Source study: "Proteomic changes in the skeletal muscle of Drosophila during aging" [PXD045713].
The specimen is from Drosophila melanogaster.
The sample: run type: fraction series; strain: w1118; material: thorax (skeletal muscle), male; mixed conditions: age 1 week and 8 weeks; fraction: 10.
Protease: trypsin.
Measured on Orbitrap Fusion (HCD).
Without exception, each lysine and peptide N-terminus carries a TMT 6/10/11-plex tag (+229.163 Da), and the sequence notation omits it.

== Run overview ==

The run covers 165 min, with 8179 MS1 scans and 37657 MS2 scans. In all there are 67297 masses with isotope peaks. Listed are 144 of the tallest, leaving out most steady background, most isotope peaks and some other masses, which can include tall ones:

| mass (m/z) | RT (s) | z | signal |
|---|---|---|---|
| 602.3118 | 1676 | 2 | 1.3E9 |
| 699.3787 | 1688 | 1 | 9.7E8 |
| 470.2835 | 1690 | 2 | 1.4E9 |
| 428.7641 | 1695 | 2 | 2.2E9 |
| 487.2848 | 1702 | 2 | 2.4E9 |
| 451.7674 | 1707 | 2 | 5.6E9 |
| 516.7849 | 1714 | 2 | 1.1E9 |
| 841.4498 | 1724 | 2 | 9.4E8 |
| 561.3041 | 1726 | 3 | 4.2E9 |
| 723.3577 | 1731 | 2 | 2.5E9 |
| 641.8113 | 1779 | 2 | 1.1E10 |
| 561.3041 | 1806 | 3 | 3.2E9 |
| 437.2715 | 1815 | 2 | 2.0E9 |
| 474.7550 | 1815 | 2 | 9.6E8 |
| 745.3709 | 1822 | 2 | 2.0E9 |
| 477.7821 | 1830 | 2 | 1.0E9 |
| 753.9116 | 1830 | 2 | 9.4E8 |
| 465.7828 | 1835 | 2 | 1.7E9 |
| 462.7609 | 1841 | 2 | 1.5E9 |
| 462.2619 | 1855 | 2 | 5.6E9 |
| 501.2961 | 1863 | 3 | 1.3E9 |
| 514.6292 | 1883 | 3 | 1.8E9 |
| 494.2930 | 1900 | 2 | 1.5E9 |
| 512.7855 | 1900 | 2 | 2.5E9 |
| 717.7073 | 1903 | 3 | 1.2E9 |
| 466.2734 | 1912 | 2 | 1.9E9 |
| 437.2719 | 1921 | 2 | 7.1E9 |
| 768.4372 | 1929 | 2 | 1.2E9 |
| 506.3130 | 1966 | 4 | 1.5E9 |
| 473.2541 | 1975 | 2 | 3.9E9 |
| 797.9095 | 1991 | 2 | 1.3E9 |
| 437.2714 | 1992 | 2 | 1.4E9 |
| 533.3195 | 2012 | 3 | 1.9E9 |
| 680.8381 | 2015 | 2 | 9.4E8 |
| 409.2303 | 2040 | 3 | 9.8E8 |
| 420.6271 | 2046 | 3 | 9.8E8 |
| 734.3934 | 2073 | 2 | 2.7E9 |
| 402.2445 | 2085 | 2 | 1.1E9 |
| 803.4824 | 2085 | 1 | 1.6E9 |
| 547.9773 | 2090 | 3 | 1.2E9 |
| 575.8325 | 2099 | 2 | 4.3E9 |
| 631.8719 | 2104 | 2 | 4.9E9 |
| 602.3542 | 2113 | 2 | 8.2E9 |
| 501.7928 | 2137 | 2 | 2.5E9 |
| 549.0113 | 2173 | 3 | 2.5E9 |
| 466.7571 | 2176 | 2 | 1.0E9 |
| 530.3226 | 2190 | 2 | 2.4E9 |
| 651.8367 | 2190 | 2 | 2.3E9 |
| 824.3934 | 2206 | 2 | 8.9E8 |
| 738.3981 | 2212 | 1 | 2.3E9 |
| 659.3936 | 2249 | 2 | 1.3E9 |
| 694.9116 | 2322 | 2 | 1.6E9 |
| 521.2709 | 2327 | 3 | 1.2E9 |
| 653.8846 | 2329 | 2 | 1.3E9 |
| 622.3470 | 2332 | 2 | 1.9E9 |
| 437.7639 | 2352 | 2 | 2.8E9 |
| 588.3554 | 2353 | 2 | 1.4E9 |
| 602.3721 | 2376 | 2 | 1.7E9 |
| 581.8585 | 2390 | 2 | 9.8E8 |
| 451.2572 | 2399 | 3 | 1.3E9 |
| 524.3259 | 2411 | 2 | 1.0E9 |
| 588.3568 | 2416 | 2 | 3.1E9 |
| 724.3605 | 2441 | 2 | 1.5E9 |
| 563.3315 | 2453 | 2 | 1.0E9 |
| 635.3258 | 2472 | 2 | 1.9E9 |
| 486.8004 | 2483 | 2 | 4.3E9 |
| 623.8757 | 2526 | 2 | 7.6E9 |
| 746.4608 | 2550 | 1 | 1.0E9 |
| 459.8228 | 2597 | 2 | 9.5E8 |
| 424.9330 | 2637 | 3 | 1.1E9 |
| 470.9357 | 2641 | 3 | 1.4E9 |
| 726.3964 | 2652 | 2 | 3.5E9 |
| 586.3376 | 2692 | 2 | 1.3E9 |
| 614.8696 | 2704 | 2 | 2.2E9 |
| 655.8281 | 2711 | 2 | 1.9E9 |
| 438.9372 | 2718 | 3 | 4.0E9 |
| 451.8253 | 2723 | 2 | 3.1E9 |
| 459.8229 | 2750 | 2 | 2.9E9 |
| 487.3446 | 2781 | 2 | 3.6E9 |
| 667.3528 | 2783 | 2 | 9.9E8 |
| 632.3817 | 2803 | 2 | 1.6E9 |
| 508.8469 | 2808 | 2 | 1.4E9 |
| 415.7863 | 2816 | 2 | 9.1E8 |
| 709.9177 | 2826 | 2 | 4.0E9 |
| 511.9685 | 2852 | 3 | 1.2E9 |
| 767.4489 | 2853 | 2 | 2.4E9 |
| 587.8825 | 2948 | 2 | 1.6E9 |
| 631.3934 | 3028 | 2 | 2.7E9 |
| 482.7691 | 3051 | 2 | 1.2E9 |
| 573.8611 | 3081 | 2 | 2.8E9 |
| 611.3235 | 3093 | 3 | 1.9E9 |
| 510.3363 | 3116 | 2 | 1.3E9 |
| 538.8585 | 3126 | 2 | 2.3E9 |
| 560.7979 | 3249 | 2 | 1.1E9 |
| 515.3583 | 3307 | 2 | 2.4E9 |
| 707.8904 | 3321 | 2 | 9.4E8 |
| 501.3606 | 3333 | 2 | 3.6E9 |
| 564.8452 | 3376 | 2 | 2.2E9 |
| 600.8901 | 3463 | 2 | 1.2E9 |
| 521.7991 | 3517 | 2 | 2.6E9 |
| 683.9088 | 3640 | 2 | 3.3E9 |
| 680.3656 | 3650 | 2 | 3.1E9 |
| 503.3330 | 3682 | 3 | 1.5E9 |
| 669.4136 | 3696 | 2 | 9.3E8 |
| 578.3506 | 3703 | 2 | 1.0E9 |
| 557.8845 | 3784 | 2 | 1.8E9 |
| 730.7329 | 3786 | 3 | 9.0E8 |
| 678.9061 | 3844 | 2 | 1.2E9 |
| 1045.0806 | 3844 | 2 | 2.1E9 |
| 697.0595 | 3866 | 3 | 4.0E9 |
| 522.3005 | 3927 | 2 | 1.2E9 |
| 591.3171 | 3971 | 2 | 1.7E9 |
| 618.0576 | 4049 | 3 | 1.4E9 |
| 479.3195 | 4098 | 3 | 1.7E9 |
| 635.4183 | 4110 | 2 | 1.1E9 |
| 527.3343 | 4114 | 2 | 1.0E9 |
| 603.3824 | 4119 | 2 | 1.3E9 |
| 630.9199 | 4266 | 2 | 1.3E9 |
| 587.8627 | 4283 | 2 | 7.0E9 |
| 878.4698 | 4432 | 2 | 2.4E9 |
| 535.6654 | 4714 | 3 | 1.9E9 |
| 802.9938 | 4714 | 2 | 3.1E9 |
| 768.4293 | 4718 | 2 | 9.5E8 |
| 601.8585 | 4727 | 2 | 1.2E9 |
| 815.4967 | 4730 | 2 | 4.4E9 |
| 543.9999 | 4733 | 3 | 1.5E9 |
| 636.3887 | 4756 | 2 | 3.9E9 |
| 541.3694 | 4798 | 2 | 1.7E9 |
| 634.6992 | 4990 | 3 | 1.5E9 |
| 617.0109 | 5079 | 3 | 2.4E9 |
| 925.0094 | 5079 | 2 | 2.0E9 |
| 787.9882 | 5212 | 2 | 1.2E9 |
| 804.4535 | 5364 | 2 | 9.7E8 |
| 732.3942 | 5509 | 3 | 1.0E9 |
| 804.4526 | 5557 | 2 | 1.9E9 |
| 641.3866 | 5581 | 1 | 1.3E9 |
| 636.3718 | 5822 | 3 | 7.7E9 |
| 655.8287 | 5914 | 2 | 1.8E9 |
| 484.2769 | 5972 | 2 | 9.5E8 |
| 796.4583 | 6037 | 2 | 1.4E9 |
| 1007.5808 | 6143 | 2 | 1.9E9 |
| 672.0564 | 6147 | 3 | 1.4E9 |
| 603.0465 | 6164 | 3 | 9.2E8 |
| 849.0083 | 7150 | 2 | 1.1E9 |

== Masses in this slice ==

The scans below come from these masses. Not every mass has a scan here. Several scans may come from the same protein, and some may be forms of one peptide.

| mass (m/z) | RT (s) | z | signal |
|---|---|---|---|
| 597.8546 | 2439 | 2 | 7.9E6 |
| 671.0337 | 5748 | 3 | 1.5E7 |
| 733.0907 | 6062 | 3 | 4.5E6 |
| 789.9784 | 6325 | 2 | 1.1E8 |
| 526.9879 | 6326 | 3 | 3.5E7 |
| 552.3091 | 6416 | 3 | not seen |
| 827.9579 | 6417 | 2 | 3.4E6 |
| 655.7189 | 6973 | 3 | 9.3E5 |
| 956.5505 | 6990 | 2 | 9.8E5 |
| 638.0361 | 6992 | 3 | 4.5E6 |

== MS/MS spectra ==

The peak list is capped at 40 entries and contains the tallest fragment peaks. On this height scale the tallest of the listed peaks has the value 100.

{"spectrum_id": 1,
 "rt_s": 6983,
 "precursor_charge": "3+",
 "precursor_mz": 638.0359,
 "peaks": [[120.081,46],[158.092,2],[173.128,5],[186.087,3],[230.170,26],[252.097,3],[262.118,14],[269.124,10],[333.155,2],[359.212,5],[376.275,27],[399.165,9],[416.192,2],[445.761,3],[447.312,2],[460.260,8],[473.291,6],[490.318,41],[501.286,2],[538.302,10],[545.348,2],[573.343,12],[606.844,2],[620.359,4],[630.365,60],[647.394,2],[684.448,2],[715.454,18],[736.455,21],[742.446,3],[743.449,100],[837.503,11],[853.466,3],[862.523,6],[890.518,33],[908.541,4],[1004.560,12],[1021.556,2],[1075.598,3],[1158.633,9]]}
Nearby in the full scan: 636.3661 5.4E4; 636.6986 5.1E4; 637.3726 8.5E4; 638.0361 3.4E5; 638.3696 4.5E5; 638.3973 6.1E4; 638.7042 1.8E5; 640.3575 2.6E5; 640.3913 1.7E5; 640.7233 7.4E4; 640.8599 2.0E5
Best candidate: ETLGLFNATVFNK
Reliability: 0.99
Ions assigned: 376.28 y1 | 490.32 y2 | 736.46 y4 | 837.50 y5 | 908.54 y6 | 359.21 b1 | 460.26 b2 | 573.34 b3 | 630.37 b4 | 743.45 b5 | 890.52 b6 | 1004.56 b7 | 1075.60 b8 | 473.29 y2-NH3 | 620.36 y3-NH3 | 1158.63 b9-H2O | 545.35 a3 | 715.45 a5 | 862.52 a6 | 158.09 internal-NA-CO | 186.09 internal-NA | 262.12 internal-FN | 333.16 internal-FNA | 120.08 Imm-F | 230.17 cleaved tag

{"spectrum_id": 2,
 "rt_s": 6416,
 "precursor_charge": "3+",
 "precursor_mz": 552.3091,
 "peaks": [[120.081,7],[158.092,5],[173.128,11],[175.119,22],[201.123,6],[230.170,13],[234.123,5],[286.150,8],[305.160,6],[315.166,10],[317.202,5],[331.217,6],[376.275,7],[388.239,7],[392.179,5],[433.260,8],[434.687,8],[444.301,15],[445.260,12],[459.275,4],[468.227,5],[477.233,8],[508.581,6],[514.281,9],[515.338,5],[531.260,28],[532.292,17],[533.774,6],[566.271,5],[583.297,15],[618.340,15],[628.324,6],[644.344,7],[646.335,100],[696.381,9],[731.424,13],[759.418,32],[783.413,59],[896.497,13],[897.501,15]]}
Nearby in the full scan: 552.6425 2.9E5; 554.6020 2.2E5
Best candidate: SAGSNLISINFFR
Reliability: 0.99
Ions assigned: 175.12 y1 | 583.30 y4 | 696.38 y5 | 783.41 y6 | 896.50 y7 | 317.20 b1 | 388.24 b2 | 445.26 b3 | 532.29 b4 | 646.34 b5 | 759.42 b6 | 158.09 y1-NH3 | 305.16 y2-NH3 | 566.27 y4-NH3 | 514.28 b4-H2O | 628.32 b5-H2O | 618.34 a5 | 731.42 a6 | 173.13 internal-IS-CO | 201.12 internal-IS | 315.17 internal-SNL | 120.08 Imm-F | 230.17 cleaved tag | 897.50 y7 13C

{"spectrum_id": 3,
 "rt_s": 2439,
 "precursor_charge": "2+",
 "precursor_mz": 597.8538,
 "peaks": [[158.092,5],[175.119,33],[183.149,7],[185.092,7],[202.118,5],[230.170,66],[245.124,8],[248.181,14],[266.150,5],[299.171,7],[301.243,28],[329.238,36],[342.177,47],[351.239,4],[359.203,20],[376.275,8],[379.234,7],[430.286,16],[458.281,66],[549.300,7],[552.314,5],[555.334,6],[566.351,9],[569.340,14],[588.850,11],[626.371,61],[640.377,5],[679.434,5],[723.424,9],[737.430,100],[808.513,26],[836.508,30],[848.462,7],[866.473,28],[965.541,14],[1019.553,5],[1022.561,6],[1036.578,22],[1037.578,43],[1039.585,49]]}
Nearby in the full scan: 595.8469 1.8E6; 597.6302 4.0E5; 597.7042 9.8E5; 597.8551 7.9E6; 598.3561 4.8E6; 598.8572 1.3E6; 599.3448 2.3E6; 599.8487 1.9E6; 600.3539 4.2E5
Best candidate: VEPAPIPSR
Reliability: 0.99
Ions assigned: 175.12 y1 | 359.20 y3 | 569.34 y5 | 640.38 y6 | 737.43 y7 | 866.47 y8 | 329.24 b1 | 458.28 b2 | 555.33 b3 | 626.37 b4 | 723.42 b5 | 836.51 b6 | 158.09 y1-NH3 | 245.12 y2-NH3 | 342.18 y3-NH3 | 552.31 y5-NH3 | 848.46 y8-H2O | 301.24 a1 | 430.29 a2 | 808.51 a6 | 588.85 precursor-H2O++ | 185.09 internal-PS | 266.15 internal-PAP | 379.23 internal-PAPI | 230.17 cleaved tag

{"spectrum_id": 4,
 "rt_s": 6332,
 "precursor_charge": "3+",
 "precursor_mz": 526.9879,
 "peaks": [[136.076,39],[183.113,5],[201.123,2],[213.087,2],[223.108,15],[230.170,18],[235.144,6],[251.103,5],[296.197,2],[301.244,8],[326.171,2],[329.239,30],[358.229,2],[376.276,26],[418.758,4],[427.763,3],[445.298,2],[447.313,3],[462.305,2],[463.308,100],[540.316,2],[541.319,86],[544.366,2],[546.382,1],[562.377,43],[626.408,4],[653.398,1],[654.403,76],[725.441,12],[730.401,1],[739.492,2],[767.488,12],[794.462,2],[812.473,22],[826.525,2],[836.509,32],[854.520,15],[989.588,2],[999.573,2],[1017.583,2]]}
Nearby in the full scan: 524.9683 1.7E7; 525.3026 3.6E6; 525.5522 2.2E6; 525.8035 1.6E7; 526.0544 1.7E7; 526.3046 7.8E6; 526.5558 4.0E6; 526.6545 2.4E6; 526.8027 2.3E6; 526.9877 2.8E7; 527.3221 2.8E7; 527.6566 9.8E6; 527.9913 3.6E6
Best candidate: VPDIISYVSK
Reliability: 0.99
Ions assigned: 376.28 y1 | 463.31 y2 | 562.38 y3 | 725.44 y4 | 812.47 y5 | 329.24 b1 | 541.32 b3 | 654.40 b4 | 767.49 b5 | 854.52 b6 | 1017.58 b7 | 445.30 y2-H2O | 544.37 y3-H2O | 794.46 y5-H2O | 836.51 b6-H2O | 999.57 b7-H2O | 301.24 a1 | 626.41 a4 | 739.49 a5 | 826.53 a6 | 989.59 a7 | 183.11 internal-IS-H2O | 201.12 internal-IS | 213.09 internal-PD | 223.11 internal-SY-CO | 251.10 internal-SY | 326.17 internal-PDI | 136.08 Imm-Y | 230.17 cleaved tag

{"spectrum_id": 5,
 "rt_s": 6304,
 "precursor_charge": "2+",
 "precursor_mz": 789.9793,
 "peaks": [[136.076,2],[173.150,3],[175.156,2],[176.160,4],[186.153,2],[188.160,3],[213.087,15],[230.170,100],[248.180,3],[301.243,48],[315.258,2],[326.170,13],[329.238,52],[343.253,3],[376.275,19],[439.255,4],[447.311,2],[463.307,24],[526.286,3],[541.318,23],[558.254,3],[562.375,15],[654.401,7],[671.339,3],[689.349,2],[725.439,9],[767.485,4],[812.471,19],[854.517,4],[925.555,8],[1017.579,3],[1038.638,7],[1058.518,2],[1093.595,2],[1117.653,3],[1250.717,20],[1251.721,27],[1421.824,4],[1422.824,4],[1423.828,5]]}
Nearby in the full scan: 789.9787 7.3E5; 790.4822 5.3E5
Same neutral mass as scan 4, at another charge and at about the same time. Recurring here: scan 4's b5, b6, b7, y1, y2, y3, y4 and y5.
Best candidate: VPDIISYVSK
Reliability: 0.99
Ions assigned: 376.28 y1 | 463.31 y2 | 562.38 y3 | 725.44 y4 | 812.47 y5 | 925.56 y6 | 1038.64 y7 | 1250.72 y9 | 329.24 b1 | 541.32 b3 | 654.40 b4 | 767.49 b5 | 854.52 b6 | 1017.58 b7 | 301.24 a1 | 213.09 internal-PD | 326.17 internal-PDI | 439.26 internal-PDII | 526.29 internal-PDIIS | 689.35 internal-PDIISY | 136.08 Imm-Y | 230.17 cleaved tag | 1251.72 y9 13C

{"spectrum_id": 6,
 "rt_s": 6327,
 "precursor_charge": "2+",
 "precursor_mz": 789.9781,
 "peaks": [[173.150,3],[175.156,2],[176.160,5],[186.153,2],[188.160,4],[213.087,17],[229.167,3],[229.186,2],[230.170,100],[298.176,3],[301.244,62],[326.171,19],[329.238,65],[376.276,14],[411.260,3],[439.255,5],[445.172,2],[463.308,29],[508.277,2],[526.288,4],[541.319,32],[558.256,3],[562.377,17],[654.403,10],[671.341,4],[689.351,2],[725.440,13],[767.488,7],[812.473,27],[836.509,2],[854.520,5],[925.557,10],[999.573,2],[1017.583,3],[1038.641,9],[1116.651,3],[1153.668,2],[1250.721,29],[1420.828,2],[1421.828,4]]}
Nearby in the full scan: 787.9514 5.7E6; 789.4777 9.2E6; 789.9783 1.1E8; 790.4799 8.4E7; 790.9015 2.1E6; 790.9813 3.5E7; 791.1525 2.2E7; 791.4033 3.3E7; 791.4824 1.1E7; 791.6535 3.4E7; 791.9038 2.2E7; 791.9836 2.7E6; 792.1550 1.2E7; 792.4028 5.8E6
The same neutral mass as scan 4, in a different charge state and at about the same time. Shared peaks include scan 4's b5, b6, b7, y1, y2, y3, y4 and y5.
Best candidate: VPDIISYVSK
Reliability: 0.99
Ions assigned: 376.28 y1 | 463.31 y2 | 562.38 y3 | 725.44 y4 | 812.47 y5 | 925.56 y6 | 1038.64 y7 | 1153.67 y8 | 1250.72 y9 | 329.24 b1 | 541.32 b3 | 654.40 b4 | 767.49 b5 | 854.52 b6 | 1017.58 b7 | 1116.65 b8 | 836.51 b6-H2O | 999.57 b7-H2O | 301.24 a1 | 213.09 internal-PD | 326.17 internal-PDI | 439.26 internal-PDII | 526.29 internal-PDIIS | 689.35 internal-PDIISY | 230.17 cleaved tag

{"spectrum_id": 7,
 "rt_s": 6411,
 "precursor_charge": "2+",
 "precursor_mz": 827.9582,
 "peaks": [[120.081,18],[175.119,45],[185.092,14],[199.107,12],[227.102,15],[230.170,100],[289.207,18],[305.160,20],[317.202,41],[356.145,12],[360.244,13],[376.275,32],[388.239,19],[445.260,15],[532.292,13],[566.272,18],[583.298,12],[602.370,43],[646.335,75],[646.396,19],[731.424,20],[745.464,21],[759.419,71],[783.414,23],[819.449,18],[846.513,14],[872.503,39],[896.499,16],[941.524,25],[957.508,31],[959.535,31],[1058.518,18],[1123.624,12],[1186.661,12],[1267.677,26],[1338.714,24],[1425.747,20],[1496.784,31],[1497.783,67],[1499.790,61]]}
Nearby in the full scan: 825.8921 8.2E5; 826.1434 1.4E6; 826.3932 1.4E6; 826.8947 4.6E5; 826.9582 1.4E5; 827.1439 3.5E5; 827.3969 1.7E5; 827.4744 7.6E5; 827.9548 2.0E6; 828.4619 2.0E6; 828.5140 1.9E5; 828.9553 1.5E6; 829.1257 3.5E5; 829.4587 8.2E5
Same neutral mass as scan 2, in a different charge state and at about the same time. Shared peaks include that scan's b3, b4, b5, b6, y1, y4, y6 and y7.
Best candidate: SAGSNLISINFFR
Reliability: 0.99
Ions assigned: 175.12 y1 | 583.30 y4 | 783.41 y6 | 896.50 y7 | 1123.62 y9 | 1267.68 y11 | 1338.71 y12 | 317.20 b1 | 388.24 b2 | 445.26 b3 | 532.29 b4 | 646.34 b5 | 759.42 b6 | 872.50 b7 | 959.54 b8 | 1186.66 b10 | 305.16 y2-NH3 | 566.27 y4-NH3 | 941.52 b8-H2O | 289.21 a1 | 360.24 a2 | 731.42 a6 | 819.45 precursor-NH3++ | 120.08 Imm-F | 230.17 cleaved tag

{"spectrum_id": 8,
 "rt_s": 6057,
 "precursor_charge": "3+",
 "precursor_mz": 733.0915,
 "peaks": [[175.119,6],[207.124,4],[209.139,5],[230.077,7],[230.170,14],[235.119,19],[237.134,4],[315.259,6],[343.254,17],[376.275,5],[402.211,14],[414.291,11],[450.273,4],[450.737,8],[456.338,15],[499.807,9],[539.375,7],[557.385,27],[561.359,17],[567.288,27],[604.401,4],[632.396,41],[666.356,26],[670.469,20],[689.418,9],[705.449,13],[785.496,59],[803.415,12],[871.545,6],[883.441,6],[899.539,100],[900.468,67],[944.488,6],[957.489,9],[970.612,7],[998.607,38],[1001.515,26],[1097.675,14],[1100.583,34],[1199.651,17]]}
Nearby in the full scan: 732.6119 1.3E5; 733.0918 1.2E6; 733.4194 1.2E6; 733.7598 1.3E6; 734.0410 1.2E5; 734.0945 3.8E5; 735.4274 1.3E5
Best candidate: LLTLDNVVVTPHVGYATR
Reliability: 0.99
Ions assigned: 175.12 y1 | 567.29 y5 | 666.36 y6 | 803.42 y7 | 402.21 y7++ | 900.47 y8 | 450.74 y8++ | 1001.52 y9 | 1100.58 y10 | 1199.65 y11 | 343.25 b1 | 456.34 b2 | 557.39 b3 | 670.47 b4 | 785.50 b5 | 899.54 b6 | 998.61 b7 | 1097.68 b8 | 883.44 y8-NH3 | 539.38 b3-H2O | 315.26 a1 | 871.55 a6 | 970.61 a7 | 207.12 internal-PH-CO | 209.14 internal-HV-CO | 230.08 internal-DN | 235.12 internal-PH | 237.13 internal-HV | 230.17 cleaved tag

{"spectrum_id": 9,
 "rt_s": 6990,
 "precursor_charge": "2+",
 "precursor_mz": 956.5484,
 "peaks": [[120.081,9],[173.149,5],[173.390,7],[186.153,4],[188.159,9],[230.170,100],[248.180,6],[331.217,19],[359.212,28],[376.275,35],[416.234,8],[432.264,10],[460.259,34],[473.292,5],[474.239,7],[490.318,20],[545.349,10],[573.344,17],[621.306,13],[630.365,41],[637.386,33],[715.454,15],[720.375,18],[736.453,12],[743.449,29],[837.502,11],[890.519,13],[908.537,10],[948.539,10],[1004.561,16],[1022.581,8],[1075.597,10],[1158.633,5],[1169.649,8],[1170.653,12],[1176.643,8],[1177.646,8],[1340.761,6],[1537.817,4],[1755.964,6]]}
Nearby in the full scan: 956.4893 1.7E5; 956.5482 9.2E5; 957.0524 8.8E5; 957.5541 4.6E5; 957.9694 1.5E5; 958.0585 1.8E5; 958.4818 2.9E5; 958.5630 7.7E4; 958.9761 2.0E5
Same neutral mass as scan 1, at another charge and at about the same time. Recurring here: scan 1's b6, b7, b8, y1, y2, y4, y5 and y6.
Best candidate: ETLGLFNATVFNK
Reliability: 0.99
Ions assigned: 376.28 y1 | 490.32 y2 | 637.39 y3 | 736.45 y4 | 837.50 y5 | 908.54 y6 | 1022.58 y7 | 1169.65 y8 | 359.21 b1 | 460.26 b2 | 573.34 b3 | 630.37 b4 | 743.45 b5 | 890.52 b6 | 1004.56 b7 | 1075.60 b8 | 1176.64 b9 | 473.29 y2-NH3 | 1158.63 b9-H2O | 331.22 a1 | 432.26 a2 | 545.35 a3 | 715.45 a5 | 120.08 Imm-F | 230.17 cleaved tag | 1177.65 b9 13C

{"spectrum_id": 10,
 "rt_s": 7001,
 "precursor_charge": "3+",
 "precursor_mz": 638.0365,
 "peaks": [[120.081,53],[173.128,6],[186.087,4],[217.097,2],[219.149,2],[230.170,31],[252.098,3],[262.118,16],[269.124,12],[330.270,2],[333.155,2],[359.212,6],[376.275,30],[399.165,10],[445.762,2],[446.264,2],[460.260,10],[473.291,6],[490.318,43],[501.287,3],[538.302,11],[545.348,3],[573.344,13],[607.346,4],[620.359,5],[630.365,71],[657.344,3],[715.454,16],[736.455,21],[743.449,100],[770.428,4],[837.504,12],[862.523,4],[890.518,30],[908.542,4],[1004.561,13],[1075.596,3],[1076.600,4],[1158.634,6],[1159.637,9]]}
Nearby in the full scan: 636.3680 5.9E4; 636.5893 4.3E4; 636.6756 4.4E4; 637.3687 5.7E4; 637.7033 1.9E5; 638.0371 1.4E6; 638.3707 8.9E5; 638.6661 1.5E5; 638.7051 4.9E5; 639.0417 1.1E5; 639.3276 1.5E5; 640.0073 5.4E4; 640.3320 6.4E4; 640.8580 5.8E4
Same precursor as scan 1 and at about the same time. Recurring here: scan 1's b6, b7, b8, y1, y2, y4, y5 and y6.
Best candidate: ETLGLFNATVFNK
Reliability: 0.99
Ions assigned: 376.28 y1 | 490.32 y2 | 736.46 y4 | 837.50 y5 | 908.54 y6 | 359.21 b1 | 460.26 b2 | 573.34 b3 | 630.37 b4 | 743.45 b5 | 890.52 b6 | 1004.56 b7 | 1075.60 b8 | 473.29 y2-NH3 | 620.36 y3-NH3 | 446.26 y6-NH3++ | 1158.63 b9-H2O | 545.35 a3 | 715.45 a5 | 862.52 a6 | 186.09 internal-NA | 262.12 internal-FN | 333.16 internal-FNA | 120.08 Imm-F | 230.17 cleaved tag | 1076.60 b8 13C | 1159.64 b9-H2O 13C

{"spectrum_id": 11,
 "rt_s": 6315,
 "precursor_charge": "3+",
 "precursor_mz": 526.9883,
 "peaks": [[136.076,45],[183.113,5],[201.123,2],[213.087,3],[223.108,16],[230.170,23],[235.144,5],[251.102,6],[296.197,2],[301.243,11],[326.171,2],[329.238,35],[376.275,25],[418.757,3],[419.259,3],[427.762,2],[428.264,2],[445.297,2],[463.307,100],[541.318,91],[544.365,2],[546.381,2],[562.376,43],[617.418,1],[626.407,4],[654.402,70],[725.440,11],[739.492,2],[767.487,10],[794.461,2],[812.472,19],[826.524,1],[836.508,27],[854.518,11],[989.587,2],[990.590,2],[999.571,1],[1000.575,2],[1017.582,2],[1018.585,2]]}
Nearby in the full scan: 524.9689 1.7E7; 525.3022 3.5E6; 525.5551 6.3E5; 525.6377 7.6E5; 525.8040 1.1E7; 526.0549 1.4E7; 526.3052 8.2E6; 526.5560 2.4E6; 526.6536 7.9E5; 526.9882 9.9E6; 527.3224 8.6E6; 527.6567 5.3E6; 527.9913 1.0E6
The same neutral mass as scan 5, in a different charge state and at about the same time. Shared peaks include that scan's b5, b6, b7, y1, y2, y3, y4 and y5.
Best candidate: VPDIISYVSK
Reliability: 0.99
Ions assigned: 376.28 y1 | 463.31 y2 | 562.38 y3 | 725.44 y4 | 812.47 y5 | 329.24 b1 | 541.32 b3 | 654.40 b4 | 767.49 b5 | 854.52 b6 | 1017.58 b7 | 445.30 y2-H2O | 544.37 y3-H2O | 794.46 y5-H2O | 836.51 b6-H2O | 999.57 b7-H2O | 301.24 a1 | 626.41 a4 | 739.49 a5 | 826.52 a6 | 989.59 a7 | 183.11 internal-IS-H2O | 201.12 internal-IS | 213.09 internal-PD | 223.11 internal-SY-CO | 251.10 internal-SY | 326.17 internal-PDI | 136.08 Imm-Y | 230.17 cleaved tag | 990.59 a7 13C

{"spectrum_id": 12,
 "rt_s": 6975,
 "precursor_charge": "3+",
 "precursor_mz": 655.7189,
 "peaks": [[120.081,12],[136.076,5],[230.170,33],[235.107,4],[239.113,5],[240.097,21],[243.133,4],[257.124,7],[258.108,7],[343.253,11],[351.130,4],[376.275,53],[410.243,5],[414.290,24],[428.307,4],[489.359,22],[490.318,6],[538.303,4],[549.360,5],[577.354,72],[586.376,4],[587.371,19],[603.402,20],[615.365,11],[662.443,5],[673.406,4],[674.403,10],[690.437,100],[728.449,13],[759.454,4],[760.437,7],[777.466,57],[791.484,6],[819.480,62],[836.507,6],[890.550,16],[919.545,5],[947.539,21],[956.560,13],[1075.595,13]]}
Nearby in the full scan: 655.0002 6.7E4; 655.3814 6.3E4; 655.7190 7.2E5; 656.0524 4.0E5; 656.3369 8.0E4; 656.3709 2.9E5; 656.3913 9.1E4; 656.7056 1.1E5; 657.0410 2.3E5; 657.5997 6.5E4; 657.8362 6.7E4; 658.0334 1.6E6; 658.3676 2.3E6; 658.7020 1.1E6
Best candidate: LAYLEQQLSSNLK
Reliability: 0.99
Ions assigned: 376.28 y1 | 489.36 y2 | 603.40 y3 | 777.47 y5 | 890.55 y6 | 343.25 b1 | 414.29 b2 | 577.35 b3 | 690.44 b4 | 819.48 b5 | 947.54 b6 | 1075.60 b7 | 586.38 y3-NH3 | 673.41 y4-NH3 | 759.45 y5-H2O | 760.44 y5-NH3 | 549.36 a3 | 662.44 a4 | 791.48 a5 | 919.55 a6 | 235.11 internal-AY | 240.10 internal-EQ-H2O | 243.13 internal-LE | 257.12 internal-QQ | 258.11 internal-EQ | 136.08 Imm-Y | 230.17 cleaved tag

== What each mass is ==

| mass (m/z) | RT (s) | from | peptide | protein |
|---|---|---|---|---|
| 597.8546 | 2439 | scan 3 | VEPAPIPSR | Ork1 |
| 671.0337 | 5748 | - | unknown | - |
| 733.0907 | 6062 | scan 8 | LLTLDNVVVTPHVGYATR | Glyoxylate reductase/hydroxypyruvate reductase (Q6AWS3) |
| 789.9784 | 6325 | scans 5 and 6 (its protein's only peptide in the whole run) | VPDIISYVSK | oxaloacetate tautomerase (Q1EC44) (rests on one peptide) |
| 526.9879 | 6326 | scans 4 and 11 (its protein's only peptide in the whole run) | VPDIISYVSK | oxaloacetate tautomerase (Q1EC44) (rests on one peptide) |
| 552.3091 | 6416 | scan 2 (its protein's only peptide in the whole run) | SAGSNLISINFFR | Ca-alpha1D (rests on one peptide) |
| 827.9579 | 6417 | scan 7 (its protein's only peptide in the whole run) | SAGSNLISINFFR | Ca-alpha1D (rests on one peptide) |
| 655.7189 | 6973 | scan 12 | LAYLEQQLSSNLK | Ork1 |
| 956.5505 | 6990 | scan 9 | ETLGLFNATVFNK | Glyoxylate reductase/hydroxypyruvate reductase (Q6AWS3) |
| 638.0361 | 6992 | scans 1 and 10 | ETLGLFNATVFNK | Glyoxylate reductase/hydroxypyruvate reductase (Q6AWS3) |

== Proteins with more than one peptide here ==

- Scans 1, 8, 9 and 10: 2 peptides of Glyoxylate reductase/hydroxypyruvate reductase (CG31674, Q6AWS3). These scans cover residues 221-233 and 282-299 of its 327 residues.
- Scans 3 and 12: 2 peptides of Open rectifier potassium channel protein 1 (Ork1, Q94526). These scans cover residues 273-285 and 341-349 of its 1001 residues.